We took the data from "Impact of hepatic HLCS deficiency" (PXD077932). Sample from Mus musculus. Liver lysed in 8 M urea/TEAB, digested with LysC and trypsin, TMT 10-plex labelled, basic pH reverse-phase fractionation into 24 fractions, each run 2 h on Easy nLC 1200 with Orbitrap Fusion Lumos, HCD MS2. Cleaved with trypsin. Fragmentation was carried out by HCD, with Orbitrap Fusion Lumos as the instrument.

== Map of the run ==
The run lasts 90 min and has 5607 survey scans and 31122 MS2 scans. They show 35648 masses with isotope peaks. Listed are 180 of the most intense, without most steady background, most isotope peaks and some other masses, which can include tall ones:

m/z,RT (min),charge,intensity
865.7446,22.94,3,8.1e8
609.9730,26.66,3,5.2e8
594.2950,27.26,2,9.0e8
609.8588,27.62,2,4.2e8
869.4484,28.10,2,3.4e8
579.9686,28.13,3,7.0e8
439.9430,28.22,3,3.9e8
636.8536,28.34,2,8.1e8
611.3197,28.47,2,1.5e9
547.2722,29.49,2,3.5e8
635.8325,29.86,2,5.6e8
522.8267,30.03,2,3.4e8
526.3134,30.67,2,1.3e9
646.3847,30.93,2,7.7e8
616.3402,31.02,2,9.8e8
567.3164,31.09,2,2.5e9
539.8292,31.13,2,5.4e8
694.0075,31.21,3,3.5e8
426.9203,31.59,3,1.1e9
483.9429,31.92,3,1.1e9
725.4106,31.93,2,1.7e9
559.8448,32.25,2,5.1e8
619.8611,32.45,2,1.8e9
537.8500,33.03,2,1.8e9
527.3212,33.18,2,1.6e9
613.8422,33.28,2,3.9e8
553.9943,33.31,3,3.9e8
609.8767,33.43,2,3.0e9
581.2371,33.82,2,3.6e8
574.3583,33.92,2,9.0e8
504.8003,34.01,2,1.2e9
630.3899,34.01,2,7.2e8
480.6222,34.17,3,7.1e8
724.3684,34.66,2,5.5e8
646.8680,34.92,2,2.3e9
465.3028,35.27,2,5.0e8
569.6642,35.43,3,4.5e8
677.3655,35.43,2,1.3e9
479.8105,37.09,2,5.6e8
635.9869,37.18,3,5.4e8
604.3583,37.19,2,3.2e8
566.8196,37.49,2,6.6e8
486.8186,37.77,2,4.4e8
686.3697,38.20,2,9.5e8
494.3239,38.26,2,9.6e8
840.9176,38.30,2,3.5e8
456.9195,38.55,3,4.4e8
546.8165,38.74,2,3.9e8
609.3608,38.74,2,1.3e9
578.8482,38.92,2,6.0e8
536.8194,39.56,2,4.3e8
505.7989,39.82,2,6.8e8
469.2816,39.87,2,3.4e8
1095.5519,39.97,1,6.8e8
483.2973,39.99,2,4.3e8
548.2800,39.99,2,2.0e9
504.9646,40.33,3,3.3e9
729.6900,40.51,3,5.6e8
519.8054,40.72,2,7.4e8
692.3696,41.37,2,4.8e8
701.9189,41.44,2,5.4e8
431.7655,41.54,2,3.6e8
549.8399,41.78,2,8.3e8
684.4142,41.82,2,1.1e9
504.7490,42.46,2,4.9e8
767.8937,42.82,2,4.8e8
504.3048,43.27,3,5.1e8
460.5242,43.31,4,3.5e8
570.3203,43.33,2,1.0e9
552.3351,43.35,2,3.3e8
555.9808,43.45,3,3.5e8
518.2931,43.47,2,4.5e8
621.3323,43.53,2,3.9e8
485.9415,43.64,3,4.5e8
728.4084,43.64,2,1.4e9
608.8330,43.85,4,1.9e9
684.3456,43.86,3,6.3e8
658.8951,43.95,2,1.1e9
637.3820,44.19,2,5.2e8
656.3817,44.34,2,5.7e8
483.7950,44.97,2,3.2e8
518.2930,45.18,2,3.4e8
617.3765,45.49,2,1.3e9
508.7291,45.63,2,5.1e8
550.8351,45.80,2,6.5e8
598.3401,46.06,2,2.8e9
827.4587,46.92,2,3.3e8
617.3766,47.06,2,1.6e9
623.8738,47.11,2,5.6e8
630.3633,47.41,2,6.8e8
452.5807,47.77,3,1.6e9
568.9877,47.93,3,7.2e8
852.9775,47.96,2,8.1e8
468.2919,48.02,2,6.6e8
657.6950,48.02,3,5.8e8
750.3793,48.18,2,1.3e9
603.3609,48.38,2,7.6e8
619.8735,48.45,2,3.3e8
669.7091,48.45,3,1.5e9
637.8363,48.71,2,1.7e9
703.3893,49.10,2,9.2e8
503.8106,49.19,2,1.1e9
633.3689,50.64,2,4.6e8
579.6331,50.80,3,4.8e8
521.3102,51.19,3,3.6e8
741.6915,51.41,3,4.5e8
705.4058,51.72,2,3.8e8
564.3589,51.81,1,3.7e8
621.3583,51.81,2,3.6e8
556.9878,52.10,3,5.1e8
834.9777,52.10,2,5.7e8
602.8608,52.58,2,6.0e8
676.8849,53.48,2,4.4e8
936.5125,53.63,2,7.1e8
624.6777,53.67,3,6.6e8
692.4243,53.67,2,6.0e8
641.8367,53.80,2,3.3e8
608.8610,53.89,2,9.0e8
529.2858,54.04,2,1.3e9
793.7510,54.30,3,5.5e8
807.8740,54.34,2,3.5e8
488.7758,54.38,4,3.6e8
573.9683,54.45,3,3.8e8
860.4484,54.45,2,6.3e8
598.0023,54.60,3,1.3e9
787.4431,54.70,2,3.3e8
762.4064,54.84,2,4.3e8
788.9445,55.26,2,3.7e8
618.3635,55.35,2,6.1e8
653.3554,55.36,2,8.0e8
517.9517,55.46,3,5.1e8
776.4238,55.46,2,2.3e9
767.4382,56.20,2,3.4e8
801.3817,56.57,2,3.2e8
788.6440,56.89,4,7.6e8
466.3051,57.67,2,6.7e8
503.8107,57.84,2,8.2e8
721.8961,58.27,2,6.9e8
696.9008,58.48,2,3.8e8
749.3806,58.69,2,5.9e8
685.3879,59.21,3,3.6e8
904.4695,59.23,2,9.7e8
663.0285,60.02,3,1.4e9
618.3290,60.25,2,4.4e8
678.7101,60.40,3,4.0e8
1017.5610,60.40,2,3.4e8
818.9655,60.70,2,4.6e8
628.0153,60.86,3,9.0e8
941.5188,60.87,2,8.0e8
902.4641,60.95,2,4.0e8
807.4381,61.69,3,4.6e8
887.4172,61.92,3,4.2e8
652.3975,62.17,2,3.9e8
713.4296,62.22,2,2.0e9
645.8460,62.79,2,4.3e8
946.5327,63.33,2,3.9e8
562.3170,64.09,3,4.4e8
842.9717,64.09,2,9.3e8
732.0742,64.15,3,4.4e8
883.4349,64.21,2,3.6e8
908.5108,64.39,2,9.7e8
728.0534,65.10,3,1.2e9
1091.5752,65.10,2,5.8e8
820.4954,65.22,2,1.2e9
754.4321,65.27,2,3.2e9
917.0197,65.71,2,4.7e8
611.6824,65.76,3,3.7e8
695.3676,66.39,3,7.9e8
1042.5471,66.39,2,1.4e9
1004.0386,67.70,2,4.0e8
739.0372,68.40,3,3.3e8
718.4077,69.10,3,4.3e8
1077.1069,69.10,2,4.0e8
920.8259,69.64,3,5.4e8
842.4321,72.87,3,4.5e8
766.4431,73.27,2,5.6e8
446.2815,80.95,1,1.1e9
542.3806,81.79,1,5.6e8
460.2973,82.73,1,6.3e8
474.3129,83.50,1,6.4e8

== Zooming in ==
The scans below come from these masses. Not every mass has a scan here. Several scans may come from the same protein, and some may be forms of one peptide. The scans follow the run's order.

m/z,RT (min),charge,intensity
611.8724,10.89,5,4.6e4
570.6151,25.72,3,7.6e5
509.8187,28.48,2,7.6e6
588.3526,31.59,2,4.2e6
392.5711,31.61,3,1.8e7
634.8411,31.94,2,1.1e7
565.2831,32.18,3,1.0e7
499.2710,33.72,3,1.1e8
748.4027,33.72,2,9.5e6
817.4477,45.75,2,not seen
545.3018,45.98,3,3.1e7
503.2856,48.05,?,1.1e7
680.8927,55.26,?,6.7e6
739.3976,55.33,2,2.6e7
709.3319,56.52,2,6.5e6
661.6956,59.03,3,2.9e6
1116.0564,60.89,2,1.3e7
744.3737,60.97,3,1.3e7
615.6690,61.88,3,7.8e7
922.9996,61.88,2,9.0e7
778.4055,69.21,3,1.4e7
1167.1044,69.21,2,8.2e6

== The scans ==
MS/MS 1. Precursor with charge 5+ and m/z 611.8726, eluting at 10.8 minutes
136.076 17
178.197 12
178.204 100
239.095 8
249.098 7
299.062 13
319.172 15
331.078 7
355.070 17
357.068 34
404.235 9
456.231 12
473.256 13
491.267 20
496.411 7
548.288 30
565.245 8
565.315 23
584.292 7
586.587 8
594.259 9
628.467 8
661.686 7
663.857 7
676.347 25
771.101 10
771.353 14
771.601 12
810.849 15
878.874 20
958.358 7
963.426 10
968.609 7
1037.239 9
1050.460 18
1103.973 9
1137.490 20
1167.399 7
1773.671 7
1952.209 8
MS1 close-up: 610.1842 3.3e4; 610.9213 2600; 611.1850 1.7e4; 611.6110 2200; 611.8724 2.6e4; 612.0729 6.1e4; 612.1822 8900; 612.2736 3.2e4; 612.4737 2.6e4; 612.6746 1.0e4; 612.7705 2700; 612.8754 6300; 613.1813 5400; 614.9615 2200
Fragment ions: y3 (319.172), y4 (456.231), y5 (584.292), y8 (963.426), y9 (1050.460), y10 (1137.490), y17 2+ (878.874), b2 (404.235), b3 (491.267), b4 (548.288), b5 (676.347), b3-H2O (473.256), immonium Y (136.076)
Shortlist:
- [TMT6plex]-SSSGQSSGYTQHGSGSGHSSSYEQHGSR: 90%

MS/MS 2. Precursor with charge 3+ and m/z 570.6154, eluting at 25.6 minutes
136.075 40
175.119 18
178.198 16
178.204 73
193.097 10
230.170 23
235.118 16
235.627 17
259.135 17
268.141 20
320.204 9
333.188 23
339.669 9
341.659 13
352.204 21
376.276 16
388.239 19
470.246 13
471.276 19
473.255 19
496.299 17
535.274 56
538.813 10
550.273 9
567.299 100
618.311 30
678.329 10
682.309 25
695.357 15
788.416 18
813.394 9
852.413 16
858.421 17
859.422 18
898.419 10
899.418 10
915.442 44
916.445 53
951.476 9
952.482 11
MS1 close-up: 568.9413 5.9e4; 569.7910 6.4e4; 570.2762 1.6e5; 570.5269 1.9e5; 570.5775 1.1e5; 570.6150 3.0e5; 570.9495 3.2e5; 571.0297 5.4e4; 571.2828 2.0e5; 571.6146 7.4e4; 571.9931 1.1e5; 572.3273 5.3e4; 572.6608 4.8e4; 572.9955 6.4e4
Fragment ions: y1 (175.119), y3 (333.188), y4 (470.246), y4 2+ (235.627), y5 (567.299), y6 (695.357), y7 (858.421), y8 (915.442), b2 (388.239), b3 (535.274), b4 (682.309), b6 (852.413), y5-NH3 (550.273), y6-NH3 (678.329), y6-NH3 2+ (339.669), y8-NH3 (898.419), b3-CH4SO (471.276), b4-CH4SO (618.311), b6-CH4SO (788.416), b7-CH4SO (951.476), PH internal (235.118), immonium Y (136.075), intact tag (230.170), y7 iso1 (859.422), y8-NH3 iso1 (899.418), b7-CH4SO iso1 (952.482)
Shortlist:
- [TMT6plex]-GTM[Oxidation]M[Oxidation]IGYQPHGTR: 99%

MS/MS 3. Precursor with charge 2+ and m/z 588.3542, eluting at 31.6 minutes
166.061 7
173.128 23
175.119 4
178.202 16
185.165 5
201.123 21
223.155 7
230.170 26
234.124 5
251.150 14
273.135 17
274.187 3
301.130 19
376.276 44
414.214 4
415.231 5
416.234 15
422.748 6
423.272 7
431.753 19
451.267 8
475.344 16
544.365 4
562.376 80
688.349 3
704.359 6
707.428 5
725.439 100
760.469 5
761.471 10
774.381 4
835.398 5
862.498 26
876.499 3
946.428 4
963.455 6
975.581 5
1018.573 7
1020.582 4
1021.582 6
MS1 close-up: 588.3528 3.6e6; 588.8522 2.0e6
Fragment ions: y1 (376.276), y2 (475.344), y3 (562.376), y4 (725.439), y5 (862.498), y5 2+ (431.753), y6 (975.581), b2 (201.123), b4 (451.267), y3-H2O (544.365), y4-H2O (707.428), y5-H2O 2+ (422.748), a2 (173.128), a4 (423.272), IH-CO internal (223.155), IH internal (251.150), HY-CO internal (273.135), HY internal (301.130), IHY internal (414.214), intact tag (230.170)
Shortlist:
- TVIHYSVK[TMT6plex]: 99%

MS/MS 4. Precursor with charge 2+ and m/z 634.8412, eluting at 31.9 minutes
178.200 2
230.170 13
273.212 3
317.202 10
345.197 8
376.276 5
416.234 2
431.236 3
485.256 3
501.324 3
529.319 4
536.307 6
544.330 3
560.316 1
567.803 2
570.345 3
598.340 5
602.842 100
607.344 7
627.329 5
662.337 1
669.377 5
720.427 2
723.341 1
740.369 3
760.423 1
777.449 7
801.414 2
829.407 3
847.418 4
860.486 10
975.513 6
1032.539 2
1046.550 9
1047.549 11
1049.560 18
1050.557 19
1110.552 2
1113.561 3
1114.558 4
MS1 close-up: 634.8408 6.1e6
Fragment ions: y1 (376.276), y2 (536.307), y3 (607.344), y4 (720.427), y5 (777.449), b1 (345.197), b4 (662.337), y5-NH3 (760.423), y6-CH4SO (860.486), b3-CH4SO (485.256), b4-CH4SO (598.340), b5-CH4SO (669.377), b6-CH4SO (829.407), a1 (317.202), precursor-CH4SO 2+ (602.842), intact tag (230.170)
Shortlist:
- [TMT6plex]-DM[Oxidation]GLAC[Carbamidomethyl]K[TMT6plex]: 99%

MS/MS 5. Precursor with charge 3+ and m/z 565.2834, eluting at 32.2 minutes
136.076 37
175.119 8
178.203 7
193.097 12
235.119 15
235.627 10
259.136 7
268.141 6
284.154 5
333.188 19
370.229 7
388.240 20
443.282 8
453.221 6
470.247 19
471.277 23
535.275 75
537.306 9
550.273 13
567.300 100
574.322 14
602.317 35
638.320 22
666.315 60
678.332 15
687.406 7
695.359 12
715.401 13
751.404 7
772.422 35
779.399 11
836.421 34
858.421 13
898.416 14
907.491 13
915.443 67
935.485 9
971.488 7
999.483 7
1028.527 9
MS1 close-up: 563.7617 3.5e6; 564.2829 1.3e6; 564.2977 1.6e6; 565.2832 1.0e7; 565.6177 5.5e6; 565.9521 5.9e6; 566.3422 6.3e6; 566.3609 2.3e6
Relative to scan 2, this peptide measures about 16.00 Da lighter. Recurring here: scan 2's y1, y3, y4, y4 2+, y5, y6, y7 and y8. Moved by the same mass: that scan's b4 to 666.315, b6 to 836.421.
Fragment ions: y1 (175.119), y3 (333.188), y4 (470.247), y4 2+ (235.627), y5 (567.300), y5 2+ (284.154), y6 (695.359), y7 (858.421), y8 (915.443), y9 (1028.527), b2 (388.240), b3 (535.275), b4 (666.315), b5 (779.399), b6 (836.421), b7 (999.483), y4-NH3 (453.221), y5-NH3 (550.273), y6-NH3 (678.332), y8-NH3 (898.416), b2-H2O (370.229), b3-CH4SO (471.277), b4-CH4SO (602.317), b5-CH4SO (715.401), b6-CH4SO (772.422), b7-CH4SO (935.485), a4 (638.320), a5 (751.404), a7 (971.488), PH internal (235.119), immonium Y (136.076)
Shortlist:
- [TMT6plex]-GTM[Oxidation]MIGYQPHGTR: 99%

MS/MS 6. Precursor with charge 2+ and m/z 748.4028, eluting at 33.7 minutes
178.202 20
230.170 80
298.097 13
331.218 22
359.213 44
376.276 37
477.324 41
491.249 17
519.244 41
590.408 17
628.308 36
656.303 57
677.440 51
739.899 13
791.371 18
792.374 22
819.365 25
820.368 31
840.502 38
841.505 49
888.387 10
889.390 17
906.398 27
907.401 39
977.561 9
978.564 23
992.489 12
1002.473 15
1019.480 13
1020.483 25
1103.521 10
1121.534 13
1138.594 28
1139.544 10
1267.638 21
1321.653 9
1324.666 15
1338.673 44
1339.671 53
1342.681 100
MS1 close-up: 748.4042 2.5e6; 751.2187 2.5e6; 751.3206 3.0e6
Fragment ions: y1 (376.276), y2 (477.324), y3 (590.408), y4 (677.440), y5 (840.502), y6 (977.561), b1 (359.213), b2 (519.244), b3 (656.303), b4 (819.365), b5 (906.398), b6 (1019.480), b5-H2O (888.387), a1 (331.218), a2 (491.249), a3 (628.308), a4 (791.371), C[Carbamidomethyl]H internal (298.097), intact tag (230.170)
Shortlist:
- [TMT6plex]-EC[Carbamidomethyl]HYSITK[TMT6plex]: 99%

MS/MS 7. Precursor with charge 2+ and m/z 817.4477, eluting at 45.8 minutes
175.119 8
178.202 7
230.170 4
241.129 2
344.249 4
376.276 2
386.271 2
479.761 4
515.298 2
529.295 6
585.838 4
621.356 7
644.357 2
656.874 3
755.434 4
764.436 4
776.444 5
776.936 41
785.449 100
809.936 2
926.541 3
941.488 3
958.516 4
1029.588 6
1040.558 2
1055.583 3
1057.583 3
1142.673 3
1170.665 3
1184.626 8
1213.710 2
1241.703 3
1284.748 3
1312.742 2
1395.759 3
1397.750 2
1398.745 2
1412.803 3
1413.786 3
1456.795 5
Fragment ions: y1 (175.119), b1 (386.271), b3 (644.357), b6 (958.516), b6 2+ (479.761), b7 (1057.583), b7 2+ (529.295), b8 (1170.665), b8 2+ (585.838), b9 (1241.703), b9 2+ (621.356), b10 (1312.742), b10 2+ (656.874), y9-CH4SO (926.541), y10-CH4SO (1055.583), y11-CH4SO (1184.626), b6-NH3 (941.488), b7-NH3 (1040.558), a7 (1029.588), a8 (1142.673), a9 (1213.710), a10 (1284.748), precursor-CH4SO 2+ (785.449), intact tag (230.170)
Shortlist:
- [TMT6plex]-REELSNVLAAM[Oxidation]R: 99%

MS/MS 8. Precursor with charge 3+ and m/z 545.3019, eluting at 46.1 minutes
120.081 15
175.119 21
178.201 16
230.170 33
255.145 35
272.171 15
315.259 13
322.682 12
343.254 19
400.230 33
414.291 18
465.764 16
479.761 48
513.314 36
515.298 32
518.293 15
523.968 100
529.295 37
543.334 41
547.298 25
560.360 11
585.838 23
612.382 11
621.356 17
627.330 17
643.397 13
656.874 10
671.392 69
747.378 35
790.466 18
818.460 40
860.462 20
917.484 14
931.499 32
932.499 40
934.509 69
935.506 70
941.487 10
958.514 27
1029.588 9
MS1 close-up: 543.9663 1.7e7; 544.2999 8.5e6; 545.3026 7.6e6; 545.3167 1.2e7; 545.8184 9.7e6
The same neutral mass as scan 7, at another charge and at about the same time. Shared peaks include that scan's b6, b6 2+, b7 2+, b8 2+, b9 2+, b10 2+ and y1.
Fragment ions: y1 (175.119), b3 2+ (322.682), b6 (958.514), b6 2+ (479.761), b7 2+ (529.295), b8 2+ (585.838), b9 2+ (621.356), b10 2+ (656.874), y4-CH4SO (400.230), y5-CH4SO (513.314), y6-CH4SO (612.382), b3-NH3 (627.330), b6-NH3 (941.487), precursor-CH4SO 3+ (523.968), intact tag (230.170)
Shortlist:
- [TMT6plex]-REELSNVLAAM[Oxidation]R: 99%
Looks chimeric with: [TMT6plex]-LAEQFPR, 2+, precursor 545.32. Ions: y2 (272.171), b2 (414.291), b3 (543.334), y4 (547.298), b4 (671.392), y6 (747.378), b5 (818.460)

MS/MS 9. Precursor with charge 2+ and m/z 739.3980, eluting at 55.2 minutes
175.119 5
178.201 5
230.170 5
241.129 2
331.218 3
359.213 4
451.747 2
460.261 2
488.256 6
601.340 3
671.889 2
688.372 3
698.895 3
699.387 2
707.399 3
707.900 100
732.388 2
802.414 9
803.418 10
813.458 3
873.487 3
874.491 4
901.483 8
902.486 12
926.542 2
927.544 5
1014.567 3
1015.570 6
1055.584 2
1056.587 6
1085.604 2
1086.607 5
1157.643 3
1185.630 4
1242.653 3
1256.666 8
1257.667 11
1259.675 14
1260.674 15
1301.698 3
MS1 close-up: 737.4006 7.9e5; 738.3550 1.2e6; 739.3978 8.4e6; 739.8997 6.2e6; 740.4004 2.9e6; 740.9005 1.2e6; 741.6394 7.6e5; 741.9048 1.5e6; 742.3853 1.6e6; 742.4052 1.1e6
Compared with scan 7, the neutral mass is about 156.10 Da lighter. Recurring here: that scan's y1. Shifted by that mass: that scan's b3 to 488.256 (b2 here), b6 to 802.414 (b5 here), b7 to 901.483 (b6 here), b8 to 1014.567 (b7 here), b9 to 1085.604 (b8 here).
Fragment ions: y1 (175.119), b1 (359.213), b2 (488.256), b3 (601.340), b4 (688.372), b5 (802.414), b6 (901.483), b7 (1014.567), b8 (1085.604), y8-CH4SO (813.458), y9-CH4SO (926.542), y10-CH4SO (1055.584), a1 (331.218), a2 (460.261), a6 (873.487), precursor-CH4SO 2+ (707.399), intact tag (230.170)
Shortlist:
- [TMT6plex]-EELSNVLAAM[Oxidation]R: 99%

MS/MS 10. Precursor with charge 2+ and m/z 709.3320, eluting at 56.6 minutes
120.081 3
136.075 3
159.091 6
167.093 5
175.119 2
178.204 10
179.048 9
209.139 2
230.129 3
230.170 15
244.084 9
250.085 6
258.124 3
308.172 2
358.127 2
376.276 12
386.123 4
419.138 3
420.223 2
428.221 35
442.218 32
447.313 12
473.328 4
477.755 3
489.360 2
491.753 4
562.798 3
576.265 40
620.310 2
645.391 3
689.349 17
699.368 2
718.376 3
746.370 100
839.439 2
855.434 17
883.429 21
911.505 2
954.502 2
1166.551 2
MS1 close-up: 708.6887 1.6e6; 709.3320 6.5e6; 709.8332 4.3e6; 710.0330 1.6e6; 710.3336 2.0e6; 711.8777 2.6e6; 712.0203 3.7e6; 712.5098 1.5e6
Fragment ions: y1 (179.048), y2 (250.085), b3 (576.265), b4 (689.349), b5 (746.370), b6 (883.429), b6 2+ (442.218), b7 2+ (491.753), b9 2+ (620.310), a5 (718.376), a6 (855.434), WA-CO internal (230.129), WA internal (258.124), LGH internal (308.172), immonium W (159.091), intact tag (230.170)
Shortlist:
- [TMT6plex]-AC[Carbamidomethyl]DLGHVWAC[Carbamidomethyl]: 99%

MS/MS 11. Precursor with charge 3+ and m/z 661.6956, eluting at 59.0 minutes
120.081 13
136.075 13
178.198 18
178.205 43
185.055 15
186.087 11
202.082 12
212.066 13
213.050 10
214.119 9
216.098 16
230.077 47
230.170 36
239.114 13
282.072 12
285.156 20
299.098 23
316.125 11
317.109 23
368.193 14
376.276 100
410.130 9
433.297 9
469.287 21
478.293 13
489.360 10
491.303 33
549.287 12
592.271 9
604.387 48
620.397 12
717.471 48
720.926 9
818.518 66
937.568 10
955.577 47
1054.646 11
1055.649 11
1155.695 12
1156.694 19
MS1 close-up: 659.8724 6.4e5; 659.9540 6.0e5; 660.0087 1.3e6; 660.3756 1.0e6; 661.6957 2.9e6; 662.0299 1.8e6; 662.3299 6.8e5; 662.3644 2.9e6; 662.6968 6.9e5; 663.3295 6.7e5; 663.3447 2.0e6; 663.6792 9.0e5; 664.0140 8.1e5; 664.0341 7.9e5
Fragment ions: y1 (376.276), y2 (491.303), y3 (604.387), y4 (717.471), y5 (818.518), y6 (955.577), y6 2+ (478.293), y7 (1054.646), y8 (1155.695), b2 (230.077), b3 (317.109), y6-H2O (937.568), y6-H2O 2+ (469.287), b2-H2O (212.066), b2-NH3 (213.050), b3-H2O (299.098), a2 (202.082), NA internal (186.087), VN internal (214.119), SQ internal (216.098), HT internal (239.114), VNA internal (285.156), intact tag (230.170), y7 iso1 (1055.649)
Shortlist:
- DNSQVNAVTVHTLLDK[TMT6plex]: 99%

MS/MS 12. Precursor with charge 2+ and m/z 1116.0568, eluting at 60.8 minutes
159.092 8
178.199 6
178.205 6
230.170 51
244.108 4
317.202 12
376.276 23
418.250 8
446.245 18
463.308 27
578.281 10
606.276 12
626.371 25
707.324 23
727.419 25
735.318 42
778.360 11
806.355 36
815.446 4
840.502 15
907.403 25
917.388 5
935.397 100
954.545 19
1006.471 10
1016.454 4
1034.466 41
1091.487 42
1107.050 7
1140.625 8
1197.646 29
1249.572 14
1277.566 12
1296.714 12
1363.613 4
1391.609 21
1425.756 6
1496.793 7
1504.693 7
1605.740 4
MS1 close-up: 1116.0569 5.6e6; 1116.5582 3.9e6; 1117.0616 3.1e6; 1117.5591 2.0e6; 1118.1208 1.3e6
Fragment ions: y1 (376.276), y2 (463.308), y3 (626.371), y4 (727.419), y5 (840.502), y6 (954.545), y7 (1140.625), y8 (1197.646), y9 (1296.714), y10 (1425.756), y11 (1496.793), b1 (317.202), b2 (446.245), b3 (606.276), b4 (735.318), b5 (806.355), b6 (935.397), b7 (1034.466), b8 (1091.487), b9 (1277.566), b10 (1391.609), b11 (1504.693), b12 (1605.740), b6-H2O (917.388), b7-H2O (1016.454), a2 (418.250), a3 (578.281), a4 (707.324), a5 (778.360), a6 (907.403), a7 (1006.471), a9 (1249.572), a10 (1363.613), precursor-H2O 2+ (1107.050), GW internal (244.108), immonium W (159.092), intact tag (230.170)
Shortlist:
- [TMT6plex]-SEC[Carbamidomethyl]EAEVGWNLTYSK[TMT6plex]: 99%

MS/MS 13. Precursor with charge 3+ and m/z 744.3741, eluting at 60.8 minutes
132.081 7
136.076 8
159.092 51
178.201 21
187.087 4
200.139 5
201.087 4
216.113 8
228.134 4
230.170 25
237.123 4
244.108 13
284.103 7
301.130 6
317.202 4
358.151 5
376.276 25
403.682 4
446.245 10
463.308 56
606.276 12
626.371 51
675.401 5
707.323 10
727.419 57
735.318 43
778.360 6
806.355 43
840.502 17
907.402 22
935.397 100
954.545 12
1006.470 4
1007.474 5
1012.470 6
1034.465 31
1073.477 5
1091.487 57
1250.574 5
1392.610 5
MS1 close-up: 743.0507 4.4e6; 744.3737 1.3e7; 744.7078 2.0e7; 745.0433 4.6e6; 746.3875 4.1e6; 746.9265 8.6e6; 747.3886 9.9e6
The same neutral mass as scan 12, at another charge and at about the same time. Recurring here: scan 12's b7, b8, y1, y2, y3, y4, y5 and y6.
Fragment ions: y1 (376.276), y2 (463.308), y3 (626.371), y4 (727.419), y5 (840.502), y6 (954.545), b1 (317.202), b2 (446.245), b3 (606.276), b4 (735.318), b5 (806.355), b6 (935.397), b7 (1034.465), b8 (1091.487), b8-H2O (1073.477), a4 (707.323), a5 (778.360), a6 (907.402), a7 (1006.470), NL-CO internal (200.139), EA internal (201.087), GW-CO internal (216.113), NL internal (228.134), GW internal (244.108), WN internal (301.130), GWN internal (358.151), immonium Y (136.076), immonium W (159.092), intact tag (230.170), a7 iso1 (1007.474)
Shortlist:
- [TMT6plex]-SEC[Carbamidomethyl]EAEVGWNLTYSK[TMT6plex]: 99%

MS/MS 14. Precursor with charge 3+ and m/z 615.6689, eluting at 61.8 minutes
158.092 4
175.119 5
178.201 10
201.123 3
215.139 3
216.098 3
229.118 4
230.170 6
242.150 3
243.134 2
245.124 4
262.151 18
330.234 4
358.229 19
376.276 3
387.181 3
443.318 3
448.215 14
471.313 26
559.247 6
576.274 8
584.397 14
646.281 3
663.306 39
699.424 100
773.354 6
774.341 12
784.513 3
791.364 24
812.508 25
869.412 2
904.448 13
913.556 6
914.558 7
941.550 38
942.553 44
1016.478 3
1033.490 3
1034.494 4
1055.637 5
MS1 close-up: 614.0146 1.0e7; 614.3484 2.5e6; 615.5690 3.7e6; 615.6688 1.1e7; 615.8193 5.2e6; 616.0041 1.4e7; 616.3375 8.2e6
Fragment ions: y1 (175.119), y2 (262.151), y4 (448.215), y5 (576.274), y6 (663.306), y7 (791.364), y8 (904.448), y9 (1033.490), b1 (358.229), b2 (471.313), b3 (584.397), b4 (699.424), b5 (812.508), b6 (941.550), y1-NH3 (158.092), y2-NH3 (245.124), y4-NH3 2+ (216.098), y5-NH3 (559.247), y6-NH3 (646.281), y7-H2O (773.354), y7-NH3 (774.341), y7-H2O 2+ (387.181), a1 (330.234), a2 (443.318), a5 (784.513), a6 (913.556), LD-CO internal (201.123), LE-CO internal (215.139), LD internal (229.118), LQ internal (242.150), LE internal (243.134), intact tag (230.170), b6 iso1 (942.553), y9 iso1 (1034.494)
Shortlist:
- [TMT6plex]-QLLDLELQSQGESR: 99%

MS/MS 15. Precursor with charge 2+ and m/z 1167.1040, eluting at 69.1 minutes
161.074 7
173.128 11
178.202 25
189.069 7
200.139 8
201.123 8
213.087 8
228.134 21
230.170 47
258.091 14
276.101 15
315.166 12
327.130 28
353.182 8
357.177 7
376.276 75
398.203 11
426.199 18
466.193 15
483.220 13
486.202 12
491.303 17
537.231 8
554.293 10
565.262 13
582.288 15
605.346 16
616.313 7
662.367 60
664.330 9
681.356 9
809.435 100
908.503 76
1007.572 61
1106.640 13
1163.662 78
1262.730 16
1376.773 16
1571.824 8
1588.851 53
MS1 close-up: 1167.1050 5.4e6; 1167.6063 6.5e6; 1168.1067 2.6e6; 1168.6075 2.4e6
Fragment ions: y1 (376.276), y2 (491.303), y3 (605.346), y4 (662.367), y5 (809.435), y6 (908.503), y7 (1007.572), y8 (1106.640), y9 (1163.662), y10 (1262.730), y11 (1376.773), y13 (1588.851), b2 (189.069), b3 (276.101), b6 (616.313), y13-NH3 (1571.824), b3-H2O (258.091), b5-NH3 (486.202), a2 (161.074), SL-CO internal (173.128), LN-CO internal (200.139), SL internal (201.123), PD internal (213.087), LN internal (228.134), SLN internal (315.166), PDN internal (327.130), NLE internal (357.177), PDNV internal (426.199), PDNVG internal (483.220), PDNVGV internal (582.288), intact tag (230.170)
Shortlist:
- GMSLNLEPDNVGVVVFGNDK[TMT6plex]: 99%

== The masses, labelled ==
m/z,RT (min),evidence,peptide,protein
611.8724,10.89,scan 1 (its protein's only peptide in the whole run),[TMT6plex]-SSSGQSSGYTQHGSGSGHSSSYEQHGSR,"HRNR of Homo sapiens, a contaminant (rests on one peptide)"
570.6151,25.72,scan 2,[TMT6plex]-GTM[Oxidation]M[Oxidation]IGYQPHGTR,Csad
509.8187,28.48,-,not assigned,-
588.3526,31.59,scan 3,TVIHYSVK[TMT6plex],Csad
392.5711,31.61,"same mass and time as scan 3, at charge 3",TVIHYSVK[TMT6plex],Csad
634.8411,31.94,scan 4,[TMT6plex]-DM[Oxidation]GLAC[Carbamidomethyl]K[TMT6plex],Coa7
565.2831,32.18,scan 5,[TMT6plex]-GTM[Oxidation]MIGYQPHGTR,Csad
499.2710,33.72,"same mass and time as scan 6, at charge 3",[TMT6plex]-EC[Carbamidomethyl]HYSITK[TMT6plex],Csad
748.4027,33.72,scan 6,[TMT6plex]-EC[Carbamidomethyl]HYSITK[TMT6plex],Csad
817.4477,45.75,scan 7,[TMT6plex]-REELSNVLAAM[Oxidation]R,Rpl36
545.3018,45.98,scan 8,[TMT6plex]-REELSNVLAAM[Oxidation]R,Rpl36
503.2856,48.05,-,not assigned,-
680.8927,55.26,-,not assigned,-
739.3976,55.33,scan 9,[TMT6plex]-EELSNVLAAM[Oxidation]R,Rpl36
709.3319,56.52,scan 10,[TMT6plex]-AC[Carbamidomethyl]DLGHVWAC[Carbamidomethyl],Coa7
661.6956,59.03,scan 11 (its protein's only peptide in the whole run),DNSQVNAVTVHTLLDK[TMT6plex],Cavin2 (rests on one peptide)
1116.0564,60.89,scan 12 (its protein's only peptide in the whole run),[TMT6plex]-SEC[Carbamidomethyl]EAEVGWNLTYSK[TMT6plex],Stard10 (rests on one peptide)
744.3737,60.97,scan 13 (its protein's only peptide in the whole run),[TMT6plex]-SEC[Carbamidomethyl]EAEVGWNLTYSK[TMT6plex],Stard10 (rests on one peptide)
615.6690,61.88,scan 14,[TMT6plex]-QLLDLELQSQGESR,Csad
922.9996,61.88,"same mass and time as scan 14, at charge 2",[TMT6plex]-QLLDLELQSQGESR,Csad
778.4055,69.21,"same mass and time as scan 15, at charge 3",GMSLNLEPDNVGVVVFGNDK[TMT6plex],Atp5f1a
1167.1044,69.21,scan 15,GMSLNLEPDNVGVVVFGNDK[TMT6plex],Atp5f1a

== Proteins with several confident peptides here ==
- Scans 2, 3, 5, 6 and 14: 4 peptides of Cysteine sulfinic acid decarboxylase (Csad, Q9DBE0). These scans cover residues 54-67, 76-83, 189-196 and 449-461 of its 493 residues.
- Scans 4 and 10: 2 peptides of Cytochrome c oxidase assembly factor 7 (Coa7, Q921H9). These scans cover residues 167-173 and 178-187 of its 231 residues.
- Scans 7, 8 and 9: 2 peptides of Large ribosomal subunit protein eL36 (Rpl36, P47964). These scans cover residues 87-98 of its 105 residues.